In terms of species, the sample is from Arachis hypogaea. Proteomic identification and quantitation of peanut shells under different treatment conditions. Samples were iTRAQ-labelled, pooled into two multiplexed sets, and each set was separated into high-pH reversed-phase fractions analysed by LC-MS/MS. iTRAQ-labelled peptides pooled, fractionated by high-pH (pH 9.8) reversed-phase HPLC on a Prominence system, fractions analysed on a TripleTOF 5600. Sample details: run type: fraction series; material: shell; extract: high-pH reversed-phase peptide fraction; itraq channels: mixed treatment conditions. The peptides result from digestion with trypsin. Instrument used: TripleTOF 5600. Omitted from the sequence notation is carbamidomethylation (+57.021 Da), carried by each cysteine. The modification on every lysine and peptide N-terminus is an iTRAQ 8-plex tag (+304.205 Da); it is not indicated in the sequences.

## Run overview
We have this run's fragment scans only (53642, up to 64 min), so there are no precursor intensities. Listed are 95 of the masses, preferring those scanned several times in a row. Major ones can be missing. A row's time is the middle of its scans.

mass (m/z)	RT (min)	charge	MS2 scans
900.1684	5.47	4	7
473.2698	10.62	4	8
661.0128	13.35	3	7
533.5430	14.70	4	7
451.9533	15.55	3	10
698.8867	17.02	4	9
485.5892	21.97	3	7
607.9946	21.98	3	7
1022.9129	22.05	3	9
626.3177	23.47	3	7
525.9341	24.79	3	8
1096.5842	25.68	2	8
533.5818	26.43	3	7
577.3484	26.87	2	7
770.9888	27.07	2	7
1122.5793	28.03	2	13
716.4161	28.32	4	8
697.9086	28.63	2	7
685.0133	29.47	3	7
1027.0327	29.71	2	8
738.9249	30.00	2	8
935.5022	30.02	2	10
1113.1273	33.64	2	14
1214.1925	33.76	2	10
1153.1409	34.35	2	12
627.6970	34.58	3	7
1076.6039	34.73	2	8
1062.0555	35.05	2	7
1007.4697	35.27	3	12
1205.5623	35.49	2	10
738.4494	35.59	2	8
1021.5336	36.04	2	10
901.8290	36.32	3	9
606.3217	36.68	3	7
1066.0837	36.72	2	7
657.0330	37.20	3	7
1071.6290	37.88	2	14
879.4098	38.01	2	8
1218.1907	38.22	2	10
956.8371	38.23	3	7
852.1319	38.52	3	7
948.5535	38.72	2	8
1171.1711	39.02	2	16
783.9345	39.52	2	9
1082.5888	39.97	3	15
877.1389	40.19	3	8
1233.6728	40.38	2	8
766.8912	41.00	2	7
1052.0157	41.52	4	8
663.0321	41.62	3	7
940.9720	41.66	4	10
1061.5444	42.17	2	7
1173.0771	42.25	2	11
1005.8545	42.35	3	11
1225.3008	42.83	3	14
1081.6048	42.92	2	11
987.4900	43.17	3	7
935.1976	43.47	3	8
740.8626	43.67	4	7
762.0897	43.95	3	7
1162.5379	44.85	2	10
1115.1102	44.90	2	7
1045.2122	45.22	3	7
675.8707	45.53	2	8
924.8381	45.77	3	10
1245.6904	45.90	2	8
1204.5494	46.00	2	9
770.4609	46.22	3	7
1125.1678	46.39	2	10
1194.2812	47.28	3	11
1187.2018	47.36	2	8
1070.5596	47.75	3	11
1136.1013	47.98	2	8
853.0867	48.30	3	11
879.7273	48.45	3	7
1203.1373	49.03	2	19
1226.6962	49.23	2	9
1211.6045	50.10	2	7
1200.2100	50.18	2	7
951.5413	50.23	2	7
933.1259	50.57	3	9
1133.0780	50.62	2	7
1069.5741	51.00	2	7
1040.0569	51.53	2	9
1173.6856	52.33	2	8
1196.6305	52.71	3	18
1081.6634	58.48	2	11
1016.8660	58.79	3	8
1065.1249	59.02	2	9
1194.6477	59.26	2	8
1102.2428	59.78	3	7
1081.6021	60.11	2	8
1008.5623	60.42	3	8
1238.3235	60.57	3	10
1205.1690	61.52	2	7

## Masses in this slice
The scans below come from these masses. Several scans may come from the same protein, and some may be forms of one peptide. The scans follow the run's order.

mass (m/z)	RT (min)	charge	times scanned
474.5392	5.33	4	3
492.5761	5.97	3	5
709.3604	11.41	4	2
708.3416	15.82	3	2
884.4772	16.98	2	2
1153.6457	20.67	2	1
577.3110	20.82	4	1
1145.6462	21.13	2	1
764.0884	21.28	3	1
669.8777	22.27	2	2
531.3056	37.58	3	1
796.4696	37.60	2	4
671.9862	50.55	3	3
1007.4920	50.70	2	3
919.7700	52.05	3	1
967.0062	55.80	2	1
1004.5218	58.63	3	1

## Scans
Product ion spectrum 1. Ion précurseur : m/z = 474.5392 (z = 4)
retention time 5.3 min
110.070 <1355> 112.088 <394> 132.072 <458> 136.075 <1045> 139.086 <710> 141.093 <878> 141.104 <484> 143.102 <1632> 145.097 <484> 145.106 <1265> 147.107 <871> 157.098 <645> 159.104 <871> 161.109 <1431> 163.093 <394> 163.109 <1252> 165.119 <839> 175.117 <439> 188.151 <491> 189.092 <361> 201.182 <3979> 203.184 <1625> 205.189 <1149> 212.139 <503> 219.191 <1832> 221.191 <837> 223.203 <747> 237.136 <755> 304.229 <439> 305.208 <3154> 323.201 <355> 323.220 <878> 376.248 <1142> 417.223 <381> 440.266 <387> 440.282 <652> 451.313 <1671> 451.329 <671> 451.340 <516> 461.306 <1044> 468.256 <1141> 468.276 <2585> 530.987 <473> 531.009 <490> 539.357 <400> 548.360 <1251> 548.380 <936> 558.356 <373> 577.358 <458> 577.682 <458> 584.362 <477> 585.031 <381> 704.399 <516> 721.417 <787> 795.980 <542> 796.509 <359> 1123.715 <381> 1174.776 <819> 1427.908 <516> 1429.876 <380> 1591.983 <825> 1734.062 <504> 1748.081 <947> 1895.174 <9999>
Assignment: unidentified

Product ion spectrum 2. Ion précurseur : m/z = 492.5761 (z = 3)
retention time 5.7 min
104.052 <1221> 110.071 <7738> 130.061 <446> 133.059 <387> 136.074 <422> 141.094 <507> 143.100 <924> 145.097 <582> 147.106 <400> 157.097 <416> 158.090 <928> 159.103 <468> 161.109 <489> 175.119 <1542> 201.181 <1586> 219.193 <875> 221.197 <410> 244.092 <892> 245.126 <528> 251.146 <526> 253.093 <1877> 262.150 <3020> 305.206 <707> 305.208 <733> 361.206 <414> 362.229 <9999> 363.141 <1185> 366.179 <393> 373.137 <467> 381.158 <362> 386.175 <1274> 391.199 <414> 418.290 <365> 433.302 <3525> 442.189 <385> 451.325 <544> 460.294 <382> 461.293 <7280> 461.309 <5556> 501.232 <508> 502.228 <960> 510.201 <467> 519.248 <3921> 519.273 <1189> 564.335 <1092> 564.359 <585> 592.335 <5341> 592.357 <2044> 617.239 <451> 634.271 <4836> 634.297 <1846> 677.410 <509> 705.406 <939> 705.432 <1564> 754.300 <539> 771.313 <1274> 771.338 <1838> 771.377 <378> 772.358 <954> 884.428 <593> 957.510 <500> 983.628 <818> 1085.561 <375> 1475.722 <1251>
Assignment: GVMIHDQESR
Conf.: 0.99
Interpreted peaks: immonium M (104.052); immonium H (110.071); y1-NH3 (158.090); y1 (175.119); int. DQ (244.092); y2-NH3 (245.126); int. HD (253.093); y2 (262.150); b1 (362.229); int. IHD (366.179); int. DQE (373.137); y6++ (386.175); y3 (391.199); a2 (433.302); b2 (461.309); y4-H2O (501.232); y4-NH3 (502.228); y4 (519.248); a3 (564.359); b3 (592.335); y5 (634.271); b4 (705.432); y6-NH3 (754.300); y6 (771.338); y7 (884.428); b6 (957.510); b7 (1085.561)

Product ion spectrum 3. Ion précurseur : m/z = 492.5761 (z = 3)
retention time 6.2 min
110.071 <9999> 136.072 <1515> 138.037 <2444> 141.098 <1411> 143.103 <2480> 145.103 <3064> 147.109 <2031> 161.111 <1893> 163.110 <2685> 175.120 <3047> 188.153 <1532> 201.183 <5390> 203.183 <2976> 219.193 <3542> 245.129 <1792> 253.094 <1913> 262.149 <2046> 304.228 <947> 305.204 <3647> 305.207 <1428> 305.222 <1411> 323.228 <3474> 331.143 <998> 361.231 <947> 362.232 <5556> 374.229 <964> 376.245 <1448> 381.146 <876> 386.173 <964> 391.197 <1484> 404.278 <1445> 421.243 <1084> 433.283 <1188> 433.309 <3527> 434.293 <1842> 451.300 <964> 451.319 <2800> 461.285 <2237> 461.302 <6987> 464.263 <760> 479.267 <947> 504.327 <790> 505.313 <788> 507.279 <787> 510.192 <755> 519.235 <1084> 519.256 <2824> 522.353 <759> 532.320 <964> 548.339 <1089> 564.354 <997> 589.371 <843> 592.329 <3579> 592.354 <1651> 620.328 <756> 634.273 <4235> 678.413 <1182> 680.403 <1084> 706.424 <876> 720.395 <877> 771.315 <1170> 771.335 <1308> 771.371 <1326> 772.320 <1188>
The same precursor as scan 2. The peaks in common include scan 2's b2, y1, y2, y3, y4, y5, y6 and y6++.
Assignment: GVMIHDQESR
Conf.: 0.99
Interpreted peaks: immonium H (110.071); y1 (175.120); y2-NH3 (245.129); y2 (262.149); b1 (362.232); y6++ (386.173); y3 (391.197); a2 (433.309); b2 (461.302); b6++ (479.267); int. HDQE (510.192); y4 (519.256); a3 (564.354); b3 (592.354); y5 (634.273); y6 (771.335)

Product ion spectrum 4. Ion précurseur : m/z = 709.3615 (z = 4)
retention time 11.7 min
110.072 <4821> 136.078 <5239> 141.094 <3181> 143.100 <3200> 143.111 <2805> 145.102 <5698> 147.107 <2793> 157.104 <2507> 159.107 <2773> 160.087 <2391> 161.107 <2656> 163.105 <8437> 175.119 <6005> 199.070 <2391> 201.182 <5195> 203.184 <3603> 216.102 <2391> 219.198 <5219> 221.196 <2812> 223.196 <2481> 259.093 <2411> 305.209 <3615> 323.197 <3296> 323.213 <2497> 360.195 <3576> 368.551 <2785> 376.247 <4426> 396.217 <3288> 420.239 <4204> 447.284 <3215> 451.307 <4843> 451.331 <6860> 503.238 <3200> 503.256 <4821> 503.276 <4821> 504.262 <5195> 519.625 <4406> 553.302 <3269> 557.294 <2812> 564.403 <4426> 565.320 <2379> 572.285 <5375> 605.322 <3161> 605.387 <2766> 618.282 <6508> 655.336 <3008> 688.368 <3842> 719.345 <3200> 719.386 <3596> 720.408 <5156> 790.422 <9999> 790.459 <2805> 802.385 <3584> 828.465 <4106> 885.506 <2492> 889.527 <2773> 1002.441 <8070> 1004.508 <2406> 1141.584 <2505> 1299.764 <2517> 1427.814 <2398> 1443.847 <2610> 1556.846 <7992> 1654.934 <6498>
Assignment: DHNKPVQEVIAEM[Oxidation]TN[Deamidated]GGVDR
Conf.: 0.98
Interpreted peaks: immonium H (110.072); y1 (175.119); whole tag (305.209); b4+++ (368.551); b1 (420.239); y5 (503.256); b8+++ (519.625); b2 (557.294); y6 (618.282); b9++ (828.465); y10-CH4SO (1002.441); b6 (1299.764); b7 (1427.814); b8 (1556.846)

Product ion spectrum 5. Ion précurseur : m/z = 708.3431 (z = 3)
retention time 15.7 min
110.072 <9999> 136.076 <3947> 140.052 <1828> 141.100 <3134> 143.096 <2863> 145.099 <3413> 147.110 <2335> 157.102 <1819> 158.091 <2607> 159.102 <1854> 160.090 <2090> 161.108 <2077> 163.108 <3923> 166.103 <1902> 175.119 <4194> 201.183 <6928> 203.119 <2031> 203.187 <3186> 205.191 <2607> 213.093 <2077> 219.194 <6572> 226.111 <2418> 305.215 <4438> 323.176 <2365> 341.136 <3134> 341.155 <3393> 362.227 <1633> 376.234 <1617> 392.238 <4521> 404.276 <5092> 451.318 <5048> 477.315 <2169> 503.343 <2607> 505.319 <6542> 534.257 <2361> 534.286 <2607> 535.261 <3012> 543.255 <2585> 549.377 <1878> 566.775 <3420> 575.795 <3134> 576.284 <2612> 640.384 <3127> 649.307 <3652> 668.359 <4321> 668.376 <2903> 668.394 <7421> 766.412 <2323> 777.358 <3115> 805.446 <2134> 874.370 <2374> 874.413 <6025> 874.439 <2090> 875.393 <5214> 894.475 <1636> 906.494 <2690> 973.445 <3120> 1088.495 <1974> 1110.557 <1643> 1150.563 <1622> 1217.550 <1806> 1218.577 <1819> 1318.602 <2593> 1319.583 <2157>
Assignment: SLYHTEDVPQDMVER
Conf.: 0.99
Interpreted peaks: immonium H (110.072); immonium Y (136.076); y1-NH3 (158.091); y1 (175.119); whole tag (305.215); b1 (392.238); b2 (505.319); b7-H2O++ (566.775); b7++ (575.795); y5 (649.307); b3 (668.394); y6 (777.358); b4 (805.446); y7 (874.413); b5 (906.494); y9 (1088.495); b7 (1150.563); y10 (1217.550); y11 (1318.602)

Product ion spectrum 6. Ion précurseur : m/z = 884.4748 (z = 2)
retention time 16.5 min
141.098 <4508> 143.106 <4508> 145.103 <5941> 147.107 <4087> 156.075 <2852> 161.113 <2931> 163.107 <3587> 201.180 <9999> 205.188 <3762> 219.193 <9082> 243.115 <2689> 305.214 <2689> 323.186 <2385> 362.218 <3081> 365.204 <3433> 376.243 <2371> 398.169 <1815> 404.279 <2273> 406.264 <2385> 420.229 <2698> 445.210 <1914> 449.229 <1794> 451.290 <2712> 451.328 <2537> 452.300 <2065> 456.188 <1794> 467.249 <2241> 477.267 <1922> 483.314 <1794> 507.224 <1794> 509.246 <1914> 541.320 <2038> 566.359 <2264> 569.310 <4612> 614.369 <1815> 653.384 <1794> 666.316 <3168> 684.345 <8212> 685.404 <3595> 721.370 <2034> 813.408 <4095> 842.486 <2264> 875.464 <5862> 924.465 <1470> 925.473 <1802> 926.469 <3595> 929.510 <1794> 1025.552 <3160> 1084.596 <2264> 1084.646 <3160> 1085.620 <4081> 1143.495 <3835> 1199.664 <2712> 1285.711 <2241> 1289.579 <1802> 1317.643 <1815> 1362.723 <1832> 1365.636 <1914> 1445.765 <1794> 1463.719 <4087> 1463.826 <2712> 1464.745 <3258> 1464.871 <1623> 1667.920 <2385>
Assignment: TYN[Deamidated]ELVEYK
Conf.: 0.99
Interpreted peaks: whole tag (305.214); b1 (406.264); y1 (451.328); a2 (541.320); b3 (684.345); b4 (813.408); y4 (842.486); precursor-H2O++ (875.464); b5 (926.469); b6 (1025.552); y6 (1084.646); y7 (1199.664); b8 (1317.643); y8 (1362.723)

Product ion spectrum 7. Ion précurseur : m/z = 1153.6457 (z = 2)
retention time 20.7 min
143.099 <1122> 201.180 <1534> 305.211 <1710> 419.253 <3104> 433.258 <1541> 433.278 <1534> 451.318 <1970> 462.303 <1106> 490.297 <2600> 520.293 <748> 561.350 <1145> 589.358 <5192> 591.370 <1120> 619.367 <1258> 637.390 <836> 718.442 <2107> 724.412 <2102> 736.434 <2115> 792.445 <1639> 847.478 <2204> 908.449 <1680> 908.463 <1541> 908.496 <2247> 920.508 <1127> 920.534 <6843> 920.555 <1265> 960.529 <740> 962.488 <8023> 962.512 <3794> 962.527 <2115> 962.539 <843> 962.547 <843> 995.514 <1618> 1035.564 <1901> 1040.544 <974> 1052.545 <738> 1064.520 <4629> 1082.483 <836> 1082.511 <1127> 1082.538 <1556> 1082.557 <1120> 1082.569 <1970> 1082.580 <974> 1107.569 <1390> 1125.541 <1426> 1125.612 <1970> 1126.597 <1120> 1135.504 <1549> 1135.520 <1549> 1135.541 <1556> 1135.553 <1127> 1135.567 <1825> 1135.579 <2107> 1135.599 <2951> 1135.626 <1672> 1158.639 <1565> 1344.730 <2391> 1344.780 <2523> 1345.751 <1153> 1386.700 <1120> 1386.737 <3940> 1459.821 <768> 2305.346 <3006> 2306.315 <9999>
Assignment: QSVVEDPVIDPVSGEK
Conf.: 0.99
Interpreted peaks: whole tag (305.211); b1 (433.278); y1 (451.318); a3 (591.370); b3 (619.367); y3 (637.390); b4 (718.442); y4 (724.412); b5 (847.478); y6 (920.534); b6 (962.512); y7 (1035.564); b8 (1158.639); y10 (1344.780); b10 (1386.737); y11 (1459.821)

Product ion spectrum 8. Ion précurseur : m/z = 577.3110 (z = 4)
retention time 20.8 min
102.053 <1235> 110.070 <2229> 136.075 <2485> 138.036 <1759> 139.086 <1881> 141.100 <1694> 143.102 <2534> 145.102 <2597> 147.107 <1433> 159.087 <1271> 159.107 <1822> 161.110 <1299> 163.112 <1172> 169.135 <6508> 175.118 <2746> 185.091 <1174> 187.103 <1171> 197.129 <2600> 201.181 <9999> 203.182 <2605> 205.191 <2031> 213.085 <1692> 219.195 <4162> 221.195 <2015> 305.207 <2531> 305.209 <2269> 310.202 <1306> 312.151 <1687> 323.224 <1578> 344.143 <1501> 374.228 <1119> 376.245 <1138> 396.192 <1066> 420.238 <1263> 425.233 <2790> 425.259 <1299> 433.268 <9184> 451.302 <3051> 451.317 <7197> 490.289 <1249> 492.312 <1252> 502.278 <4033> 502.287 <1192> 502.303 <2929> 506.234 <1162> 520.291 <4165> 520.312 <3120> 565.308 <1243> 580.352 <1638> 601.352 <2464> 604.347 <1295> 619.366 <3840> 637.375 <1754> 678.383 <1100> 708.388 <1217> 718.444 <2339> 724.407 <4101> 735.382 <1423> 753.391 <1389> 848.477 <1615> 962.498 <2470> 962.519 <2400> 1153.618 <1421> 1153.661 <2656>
Same neutral mass as scan 7, at another charge and at about the same time. The peaks in common include scan 7's b1, b3, b4, b6, y1, y3 and y4.
Assignment: QSVVEDPVIDPVSGEK
Conf.: 0.99
Interpreted peaks: immonium E (102.053); whole tag (305.209); int. DPV (312.151); int. VED (344.143); int. DPVI (425.233); b1 (433.268); y1 (451.317); a2 (492.312); b2-H2O (502.287); b2 (520.312); y2 (580.352); b3-H2O (601.352); b3 (619.366); y3 (637.375); b4 (718.444); y4 (724.407); b6 (962.519)

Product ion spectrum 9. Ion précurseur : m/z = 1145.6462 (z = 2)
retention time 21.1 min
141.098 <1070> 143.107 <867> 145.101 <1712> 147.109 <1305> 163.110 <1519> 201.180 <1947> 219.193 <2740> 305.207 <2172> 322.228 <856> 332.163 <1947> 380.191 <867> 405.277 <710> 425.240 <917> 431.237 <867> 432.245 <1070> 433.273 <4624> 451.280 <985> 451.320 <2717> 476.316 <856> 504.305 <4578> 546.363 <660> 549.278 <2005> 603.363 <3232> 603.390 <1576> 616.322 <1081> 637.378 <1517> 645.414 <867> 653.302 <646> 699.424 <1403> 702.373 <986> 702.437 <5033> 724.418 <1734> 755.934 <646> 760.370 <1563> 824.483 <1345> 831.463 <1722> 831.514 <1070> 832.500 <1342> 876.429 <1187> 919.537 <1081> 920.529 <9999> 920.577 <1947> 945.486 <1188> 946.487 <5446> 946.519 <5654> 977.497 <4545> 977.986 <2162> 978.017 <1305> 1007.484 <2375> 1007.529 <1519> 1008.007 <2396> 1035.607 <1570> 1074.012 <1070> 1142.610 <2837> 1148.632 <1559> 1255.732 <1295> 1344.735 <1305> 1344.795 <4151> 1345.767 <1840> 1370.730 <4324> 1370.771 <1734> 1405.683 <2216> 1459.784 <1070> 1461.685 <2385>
Assignment: QAVVEDPVIDPVSGEK
Conf.: 0.99
Interpreted peaks: a1 (405.277); int. DPVI (425.240); b1 (433.273); y1 (451.320); a2 (476.316); b2 (504.305); b3 (603.363); y3 (637.378); b4 (702.437); y4 (724.418); y6 (920.529); b6 (946.519); b8 (1142.610); y8 (1148.632); b9 (1255.732); y10 (1344.735); b10 (1370.730); y11 (1459.784)

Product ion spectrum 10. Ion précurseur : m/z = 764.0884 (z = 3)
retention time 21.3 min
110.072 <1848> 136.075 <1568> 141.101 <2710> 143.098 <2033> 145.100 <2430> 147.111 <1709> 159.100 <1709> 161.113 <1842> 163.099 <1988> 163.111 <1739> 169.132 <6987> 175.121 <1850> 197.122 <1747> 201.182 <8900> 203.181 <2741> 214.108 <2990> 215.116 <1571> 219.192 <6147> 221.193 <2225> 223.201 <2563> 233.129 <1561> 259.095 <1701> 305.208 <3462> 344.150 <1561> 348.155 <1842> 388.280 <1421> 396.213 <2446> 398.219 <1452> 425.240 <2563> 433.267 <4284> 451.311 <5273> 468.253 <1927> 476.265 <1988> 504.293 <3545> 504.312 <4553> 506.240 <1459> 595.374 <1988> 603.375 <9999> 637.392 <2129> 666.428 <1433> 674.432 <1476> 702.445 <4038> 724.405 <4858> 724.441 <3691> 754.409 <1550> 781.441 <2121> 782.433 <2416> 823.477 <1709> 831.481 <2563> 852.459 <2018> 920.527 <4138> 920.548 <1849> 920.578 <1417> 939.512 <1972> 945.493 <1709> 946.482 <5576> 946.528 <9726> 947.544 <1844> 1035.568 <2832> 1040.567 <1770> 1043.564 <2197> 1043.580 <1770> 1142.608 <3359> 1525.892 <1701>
Same neutral mass as scan 9, in a different charge state and at about the same time. Recurring here: scan 9's b2, b3, b4, b6, y1, y3, y4 and y6.
Assignment: QAVVEDPVIDPVSGEK
Conf.: 0.99
Interpreted peaks: int. DPVI (425.240); b1 (433.267); y1 (451.311); b2 (504.312); b3 (603.375); y3 (637.392); b4 (702.445); y4 (724.405); y5 (823.477); b5 (831.481); y6 (920.527); b6 (946.528); y7 (1035.568); b7 (1043.564)

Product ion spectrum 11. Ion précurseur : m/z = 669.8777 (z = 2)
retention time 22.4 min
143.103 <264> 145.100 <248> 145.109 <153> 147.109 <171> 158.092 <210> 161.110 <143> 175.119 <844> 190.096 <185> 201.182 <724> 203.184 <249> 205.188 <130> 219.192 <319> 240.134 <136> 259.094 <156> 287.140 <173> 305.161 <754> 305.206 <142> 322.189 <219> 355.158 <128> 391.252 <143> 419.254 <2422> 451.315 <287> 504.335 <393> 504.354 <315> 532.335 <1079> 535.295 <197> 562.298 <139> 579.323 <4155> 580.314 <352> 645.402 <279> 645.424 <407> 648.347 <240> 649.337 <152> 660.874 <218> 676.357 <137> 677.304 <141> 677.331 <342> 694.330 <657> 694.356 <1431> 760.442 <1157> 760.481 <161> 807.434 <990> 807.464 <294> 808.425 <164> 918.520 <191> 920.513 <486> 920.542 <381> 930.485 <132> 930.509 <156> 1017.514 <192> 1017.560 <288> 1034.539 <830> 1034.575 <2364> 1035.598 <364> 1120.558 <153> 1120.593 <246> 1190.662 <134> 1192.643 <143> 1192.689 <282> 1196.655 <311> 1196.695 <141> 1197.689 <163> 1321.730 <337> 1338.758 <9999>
Assignment: NILN[Deamidated]GTVFR
Conf.: 0.99
Interpreted peaks: y1-NH3 (158.092); y1 (175.119); y2-NH3 (305.161); y2 (322.189); b1 (419.254); a2 (504.354); b2 (532.335); y5-NH3 (562.298); y5 (579.323); b3 (645.424); precursor-H2O++ (660.874); y6-NH3 (677.331); y6 (694.356); b4 (760.442); y7 (807.434); b6 (918.520); y8 (920.513); precursor (1338.758)

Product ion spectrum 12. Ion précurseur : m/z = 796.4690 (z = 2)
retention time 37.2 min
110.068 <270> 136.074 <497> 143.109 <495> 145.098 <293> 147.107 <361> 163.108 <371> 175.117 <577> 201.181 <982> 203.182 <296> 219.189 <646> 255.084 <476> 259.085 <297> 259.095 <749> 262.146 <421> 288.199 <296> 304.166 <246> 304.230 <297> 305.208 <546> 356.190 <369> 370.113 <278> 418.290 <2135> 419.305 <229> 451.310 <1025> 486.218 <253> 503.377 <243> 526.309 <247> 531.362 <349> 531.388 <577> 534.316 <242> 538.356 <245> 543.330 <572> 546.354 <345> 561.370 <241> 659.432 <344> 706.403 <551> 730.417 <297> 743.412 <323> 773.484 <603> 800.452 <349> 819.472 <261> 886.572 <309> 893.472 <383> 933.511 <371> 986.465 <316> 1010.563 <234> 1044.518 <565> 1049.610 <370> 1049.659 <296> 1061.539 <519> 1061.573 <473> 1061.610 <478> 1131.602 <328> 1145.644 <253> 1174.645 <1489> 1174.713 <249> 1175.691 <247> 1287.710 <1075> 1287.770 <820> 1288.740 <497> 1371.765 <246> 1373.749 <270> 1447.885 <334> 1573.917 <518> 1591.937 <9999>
Assignment: LIQNLYPALSR
Conf.: 0.99
Interpreted peaks: immonium Y (136.074); y1 (175.117); y2 (262.146); int. IQN (356.190); b1 (418.290); a2 (503.377); b2 (531.388); y5 (543.330); b3 (659.432); b4 (773.484); y7 (819.472); b5 (886.572); y8 (933.511); b6 (1049.610); y9 (1061.573); y10 (1174.645); precursor (1591.937)

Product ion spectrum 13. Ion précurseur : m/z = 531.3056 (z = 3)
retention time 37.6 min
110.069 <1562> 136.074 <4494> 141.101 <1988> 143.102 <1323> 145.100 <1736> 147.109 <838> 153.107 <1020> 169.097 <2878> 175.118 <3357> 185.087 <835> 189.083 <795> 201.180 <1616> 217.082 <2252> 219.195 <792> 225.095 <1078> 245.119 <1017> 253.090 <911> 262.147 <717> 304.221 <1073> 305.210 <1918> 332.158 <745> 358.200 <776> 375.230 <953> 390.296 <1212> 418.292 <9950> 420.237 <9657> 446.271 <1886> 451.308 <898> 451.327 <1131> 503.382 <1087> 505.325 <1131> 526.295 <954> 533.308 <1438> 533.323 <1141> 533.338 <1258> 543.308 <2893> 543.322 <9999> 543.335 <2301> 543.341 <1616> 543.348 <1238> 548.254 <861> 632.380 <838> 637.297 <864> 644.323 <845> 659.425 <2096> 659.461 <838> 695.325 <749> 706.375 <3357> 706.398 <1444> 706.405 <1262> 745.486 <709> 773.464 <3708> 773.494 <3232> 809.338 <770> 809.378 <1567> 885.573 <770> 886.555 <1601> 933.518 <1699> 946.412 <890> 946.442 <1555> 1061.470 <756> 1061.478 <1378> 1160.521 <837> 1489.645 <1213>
Same neutral mass as scan 12, in a different charge state and at about the same time. Recurring here: that scan's b1, b3, b4, b5, y1, y2, y5 and y8.
Assignment: LIQNLYPALSR
Conf.: 0.99
Interpreted peaks: immonium Y (136.074); y1 (175.118); y2-NH3 (245.119); y2 (262.147); whole tag (305.210); int. YPA (332.158); y3-NH3 (358.200); y3 (375.230); a1 (390.296); b1 (418.292); y4 (446.271); a2 (503.382); y5-NH3 (526.295); y5 (543.322); b3 (659.425); y6 (706.398); a4 (745.486); b4 (773.494); b5 (886.555); y8 (933.518)

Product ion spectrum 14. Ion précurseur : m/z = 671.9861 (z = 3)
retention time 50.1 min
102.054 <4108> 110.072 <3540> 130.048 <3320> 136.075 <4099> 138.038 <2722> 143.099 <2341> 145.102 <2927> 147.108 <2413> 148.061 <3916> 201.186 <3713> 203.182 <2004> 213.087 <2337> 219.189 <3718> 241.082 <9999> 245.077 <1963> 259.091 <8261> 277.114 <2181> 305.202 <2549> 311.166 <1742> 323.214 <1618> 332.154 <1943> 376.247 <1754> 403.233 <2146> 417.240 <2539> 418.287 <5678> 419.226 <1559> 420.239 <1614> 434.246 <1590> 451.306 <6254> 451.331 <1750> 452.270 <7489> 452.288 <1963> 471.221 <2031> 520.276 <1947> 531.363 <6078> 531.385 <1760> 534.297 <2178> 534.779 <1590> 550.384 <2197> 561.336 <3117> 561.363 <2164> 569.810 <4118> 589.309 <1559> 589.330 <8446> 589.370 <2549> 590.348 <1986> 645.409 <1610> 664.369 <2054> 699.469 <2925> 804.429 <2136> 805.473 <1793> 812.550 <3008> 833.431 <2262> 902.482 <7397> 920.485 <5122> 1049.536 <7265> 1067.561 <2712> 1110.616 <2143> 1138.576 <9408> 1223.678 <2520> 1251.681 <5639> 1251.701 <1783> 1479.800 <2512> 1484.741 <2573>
Assignment: FHPFSFALLDEEEE
Conf.: 0.99
Interpreted peaks: immonium E (102.054); immonium H (110.072); y1-H2O (130.048); y1 (148.061); y2-H2O (259.091); b4++ (417.240); int. SFAL (419.226); b1 (452.288); a2 (561.336); b7++ (569.810); b2 (589.330); b5-H2O (902.482); b5 (920.485); b6-H2O (1049.536); b6 (1067.561); b8 (1251.681); b10 (1479.800)

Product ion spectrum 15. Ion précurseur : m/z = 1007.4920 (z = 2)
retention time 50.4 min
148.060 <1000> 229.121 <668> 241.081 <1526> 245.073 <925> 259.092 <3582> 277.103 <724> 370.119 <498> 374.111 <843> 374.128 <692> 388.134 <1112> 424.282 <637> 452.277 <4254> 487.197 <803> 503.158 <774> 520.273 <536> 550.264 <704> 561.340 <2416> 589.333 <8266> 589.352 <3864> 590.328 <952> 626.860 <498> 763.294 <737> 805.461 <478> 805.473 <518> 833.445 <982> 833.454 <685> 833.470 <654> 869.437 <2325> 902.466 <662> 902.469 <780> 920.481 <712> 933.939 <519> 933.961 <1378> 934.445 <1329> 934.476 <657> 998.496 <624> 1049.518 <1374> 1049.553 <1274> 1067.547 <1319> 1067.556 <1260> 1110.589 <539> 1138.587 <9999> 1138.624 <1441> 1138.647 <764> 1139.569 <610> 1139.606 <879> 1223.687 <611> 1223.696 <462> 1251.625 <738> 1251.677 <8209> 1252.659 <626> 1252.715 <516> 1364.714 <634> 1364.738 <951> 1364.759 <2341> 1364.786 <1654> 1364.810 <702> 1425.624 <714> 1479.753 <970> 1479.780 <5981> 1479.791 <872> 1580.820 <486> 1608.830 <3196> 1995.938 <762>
Same neutral mass as scan 14, in a different charge state and at about the same time. The peaks in common include that scan's b1, b2, b5, b6, b8, b10 and y1.
Assignment: FHPFSFALLDEEEE
Conf.: 0.99
Interpreted peaks: y1 (148.060); int. DE (245.073); y2-H2O (259.092); y2 (277.103); y3-H2O (388.134); a1 (424.282); b1 (452.277); int. LDEE (487.197); int. DEEE (503.158); int. PFSFA (550.264); a2 (561.340); b2 (589.333); y6 (763.294); a4 (805.461); b4 (833.454); b12++ (869.437); b5-H2O (902.469); b5 (920.481); b13++ (933.961); precursor-H2O++ (998.496); b6-H2O (1049.553); b6 (1067.556); b7 (1138.587); a8 (1223.687); b8 (1251.677); b9 (1364.759); y12 (1425.624); b10 (1479.791); b11 (1608.830)

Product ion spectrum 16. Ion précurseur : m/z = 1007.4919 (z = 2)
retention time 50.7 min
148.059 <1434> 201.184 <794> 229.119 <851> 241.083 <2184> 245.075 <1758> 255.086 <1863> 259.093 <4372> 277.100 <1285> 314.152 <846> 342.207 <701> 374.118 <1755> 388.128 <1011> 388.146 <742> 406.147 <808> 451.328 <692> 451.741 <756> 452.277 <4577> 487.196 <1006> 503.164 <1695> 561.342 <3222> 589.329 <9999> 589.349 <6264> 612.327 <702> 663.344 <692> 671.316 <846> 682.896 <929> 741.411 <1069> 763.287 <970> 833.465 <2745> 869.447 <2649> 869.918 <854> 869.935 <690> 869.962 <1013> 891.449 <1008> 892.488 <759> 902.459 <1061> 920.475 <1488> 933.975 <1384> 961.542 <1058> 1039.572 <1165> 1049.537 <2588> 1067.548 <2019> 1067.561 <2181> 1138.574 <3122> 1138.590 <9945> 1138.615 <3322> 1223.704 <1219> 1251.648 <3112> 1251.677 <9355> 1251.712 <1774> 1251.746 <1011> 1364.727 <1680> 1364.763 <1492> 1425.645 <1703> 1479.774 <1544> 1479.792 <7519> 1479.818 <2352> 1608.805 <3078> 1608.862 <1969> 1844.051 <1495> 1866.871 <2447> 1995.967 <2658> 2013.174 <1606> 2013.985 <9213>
The same precursor as scan 15 and at about the same time. Recurring here: scan 15's b10, b11, b12++, b13++, y1, y2, y6 and y12.
Assignment: FHPFSFALLDEEEE
Conf.: 0.99
Interpreted peaks: y1 (148.059); int. LD (229.119); int. DE (245.075); y2-H2O (259.093); y2 (277.100); int. DEE (374.118); y3-H2O (388.128); y3 (406.147); b1 (452.277); int. DEEE (503.164); a2 (561.342); b2 (589.349); b9++ (682.896); y6 (763.287); b4 (833.465); b12++ (869.447); b5 (920.475); b13++ (933.975); a6 (1039.572); b6-H2O (1049.537); b6 (1067.561); b7 (1138.590); b8 (1251.677); b9 (1364.763); y12 (1425.645); b10 (1479.792); b11 (1608.862); precursor (2013.985)

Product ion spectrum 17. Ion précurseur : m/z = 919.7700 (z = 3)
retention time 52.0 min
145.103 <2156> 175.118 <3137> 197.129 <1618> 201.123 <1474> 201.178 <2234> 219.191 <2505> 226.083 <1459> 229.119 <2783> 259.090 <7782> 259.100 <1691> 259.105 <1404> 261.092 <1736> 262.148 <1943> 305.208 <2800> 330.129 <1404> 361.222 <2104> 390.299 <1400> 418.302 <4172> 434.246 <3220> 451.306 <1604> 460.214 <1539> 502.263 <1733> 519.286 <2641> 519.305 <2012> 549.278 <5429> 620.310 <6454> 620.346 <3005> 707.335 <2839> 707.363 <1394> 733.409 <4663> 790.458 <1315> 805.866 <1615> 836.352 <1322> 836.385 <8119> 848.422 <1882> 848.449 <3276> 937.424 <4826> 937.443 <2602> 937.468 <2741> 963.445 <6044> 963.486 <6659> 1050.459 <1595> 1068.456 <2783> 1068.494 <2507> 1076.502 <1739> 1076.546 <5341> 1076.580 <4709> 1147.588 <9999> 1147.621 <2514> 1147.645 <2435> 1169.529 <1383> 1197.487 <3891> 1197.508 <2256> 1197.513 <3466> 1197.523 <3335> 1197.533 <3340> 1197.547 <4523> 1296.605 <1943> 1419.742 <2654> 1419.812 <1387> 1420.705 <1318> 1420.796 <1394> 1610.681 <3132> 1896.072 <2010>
Assignment: EDASETMEVENAAIDDLTSAVSR
Conf.: 0.99
Interpreted peaks: y1 (175.118); int. EV-CO (201.123); int. EV (229.119); y2 (262.148); y3 (361.222); y5-NH3 (502.263); y5 (519.286); b2 (549.278); b3 (620.310); y6 (620.346); b4 (707.363); y7 (733.409); b5 (836.385); y8 (848.449); b6 (937.443); y9 (963.486); b7-H2O (1050.459); b7 (1068.494); y10 (1076.546); y11 (1147.588); a8 (1169.529); b8 (1197.523); b9 (1296.605)

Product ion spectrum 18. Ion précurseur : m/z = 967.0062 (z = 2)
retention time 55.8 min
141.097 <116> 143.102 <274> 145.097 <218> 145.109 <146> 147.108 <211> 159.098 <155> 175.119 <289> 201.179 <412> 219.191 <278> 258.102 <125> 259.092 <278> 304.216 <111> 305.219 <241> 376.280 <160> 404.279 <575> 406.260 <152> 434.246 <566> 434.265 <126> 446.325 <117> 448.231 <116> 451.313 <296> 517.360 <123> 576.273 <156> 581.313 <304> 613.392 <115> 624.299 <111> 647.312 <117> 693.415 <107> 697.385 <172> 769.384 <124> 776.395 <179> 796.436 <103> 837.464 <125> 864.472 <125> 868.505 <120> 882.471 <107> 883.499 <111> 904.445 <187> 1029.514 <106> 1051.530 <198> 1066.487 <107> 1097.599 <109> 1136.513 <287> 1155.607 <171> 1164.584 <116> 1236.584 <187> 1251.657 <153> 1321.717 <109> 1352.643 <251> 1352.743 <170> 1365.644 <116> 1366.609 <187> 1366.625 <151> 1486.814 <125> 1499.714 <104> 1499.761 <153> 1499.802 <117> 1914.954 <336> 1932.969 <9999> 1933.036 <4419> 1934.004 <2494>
Assignment: EFTSLFQSLQSWR
Conf.: 0.90
Interpreted peaks: y1 (175.119); a1 (406.260); y3 (448.231); b2 (581.313); y6 (776.395); b5-H2O (864.472); b5 (882.471); y8 (1051.530); y10 (1251.657); y12 (1499.761)

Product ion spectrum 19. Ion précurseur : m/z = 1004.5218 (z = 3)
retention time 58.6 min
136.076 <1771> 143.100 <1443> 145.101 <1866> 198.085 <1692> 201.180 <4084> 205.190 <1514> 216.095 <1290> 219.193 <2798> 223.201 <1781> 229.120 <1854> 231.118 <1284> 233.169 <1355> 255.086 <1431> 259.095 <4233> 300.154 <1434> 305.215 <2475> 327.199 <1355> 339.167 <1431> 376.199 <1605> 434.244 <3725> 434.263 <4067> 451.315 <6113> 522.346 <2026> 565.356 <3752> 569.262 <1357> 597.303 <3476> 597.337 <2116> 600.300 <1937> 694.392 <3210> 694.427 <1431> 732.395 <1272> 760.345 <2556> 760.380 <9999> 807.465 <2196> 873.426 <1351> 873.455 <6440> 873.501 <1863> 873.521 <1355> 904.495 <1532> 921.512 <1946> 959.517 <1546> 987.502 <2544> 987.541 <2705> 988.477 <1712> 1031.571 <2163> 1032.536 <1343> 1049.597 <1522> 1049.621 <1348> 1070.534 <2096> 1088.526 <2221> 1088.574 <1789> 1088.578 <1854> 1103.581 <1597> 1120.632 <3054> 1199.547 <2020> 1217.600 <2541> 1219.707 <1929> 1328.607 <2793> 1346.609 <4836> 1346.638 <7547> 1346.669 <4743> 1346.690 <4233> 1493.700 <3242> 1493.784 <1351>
Assignment: EYYLNTEEFIDAVAQNLENK
Conf.: 0.99
Interpreted peaks: immonium Y (136.076); int. NT-H2O (198.085); int. NT (216.095); int. ID (229.120); int. IDA (300.154); b1 (434.263); y1 (451.315); y2 (565.356); y3 (694.392); a3 (732.395); b3 (760.380); b4 (873.455); y5-NH3 (904.495); y5 (921.512); a5 (959.517); b5 (987.502); y6-H2O (1031.571); y6 (1049.597); b6-H2O (1070.534); b6 (1088.574); y7-NH3 (1103.581); y7 (1120.632); b7 (1217.600); y8 (1219.707); b8-H2O (1328.607); b8 (1346.638); b9 (1493.700)

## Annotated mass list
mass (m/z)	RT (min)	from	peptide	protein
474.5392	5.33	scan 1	not assigned	-
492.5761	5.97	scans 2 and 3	GVMIHDQESR	Alcohol dehydrogenase 1 (A0A445CAE3)
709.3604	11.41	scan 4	DHNKPVQEVIAEM[Oxidation]TN[Deamidated]GGVDR	Alcohol dehydrogenase 1 (A0A445CAE3)
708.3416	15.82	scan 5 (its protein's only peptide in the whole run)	SLYHTEDVPQDMVER	Eukaryotic translation initiation factor 3 subunit E (A0A445E0S1) (rests on one peptide)
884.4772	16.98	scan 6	TYN[Deamidated]ELVEYK	V-type proton ATPase subunit a (A0A445A8H3)
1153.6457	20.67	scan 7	QSVVEDPVIDPVSGEK	V-type proton ATPase subunit a (A0A445A8H3)
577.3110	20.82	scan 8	QSVVEDPVIDPVSGEK	V-type proton ATPase subunit a (A0A445A8H3)
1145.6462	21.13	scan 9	QAVVEDPVIDPVSGEK	a variant or close relative of V-type proton ATPase subunit a (A0A445A8H3)
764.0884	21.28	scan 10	QAVVEDPVIDPVSGEK	a variant or close relative of V-type proton ATPase subunit a (A0A445A8H3)
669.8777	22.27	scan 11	NILN[Deamidated]GTVFR	Isocitrate dehydrogenase [NADP] (A0A444YCA5)
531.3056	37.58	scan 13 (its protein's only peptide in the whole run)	LIQNLYPALSR	glutamate dehydrogenase [NAD(P)(+)] (A0A444X9X5) (rests on one peptide)
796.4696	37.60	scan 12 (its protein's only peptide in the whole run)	LIQNLYPALSR	glutamate dehydrogenase [NAD(P)(+)] (A0A444X9X5) (rests on one peptide)
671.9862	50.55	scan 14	FHPFSFALLDEEEE	V-type proton ATPase subunit a (A0A445A8H3)
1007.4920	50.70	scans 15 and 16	FHPFSFALLDEEEE	V-type proton ATPase subunit a (A0A445A8H3)
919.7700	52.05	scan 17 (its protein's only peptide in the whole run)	EDASETMEVENAAIDDLTSAVSR	C2H2-type domain-containing protein (A0A444YSN5) (rests on one peptide)
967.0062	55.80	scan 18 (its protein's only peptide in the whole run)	EFTSLFQSLQSWR	EF-hand domain-containing protein (A0A445AHZ6) (rests on one peptide)
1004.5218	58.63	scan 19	EYYLNTEEFIDAVAQNLENK	a variant or close relative of Isocitrate dehydrogenase [NADP] (A0A444YCA5)

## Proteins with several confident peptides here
- Scans 2, 3 and 4: 2 peptides of Alcohol dehydrogenase 1 (Ahy_A07g033904, A0A445CAE3). These scans cover residues 124-133 and 249-268 of its 386 residues.
- Scans 6, 7, 8, 9, 10, 14, 15 and 16: 4 peptides of V-type proton ATPase subunit a (Ahy_B03g068060, A0A445A8H3) or of its close relatives.
- Scans 11 and 19: 2 peptides of Isocitrate dehydrogenase [NADP] (Ahy_A07g032256, A0A444YCA5) or of its close relatives.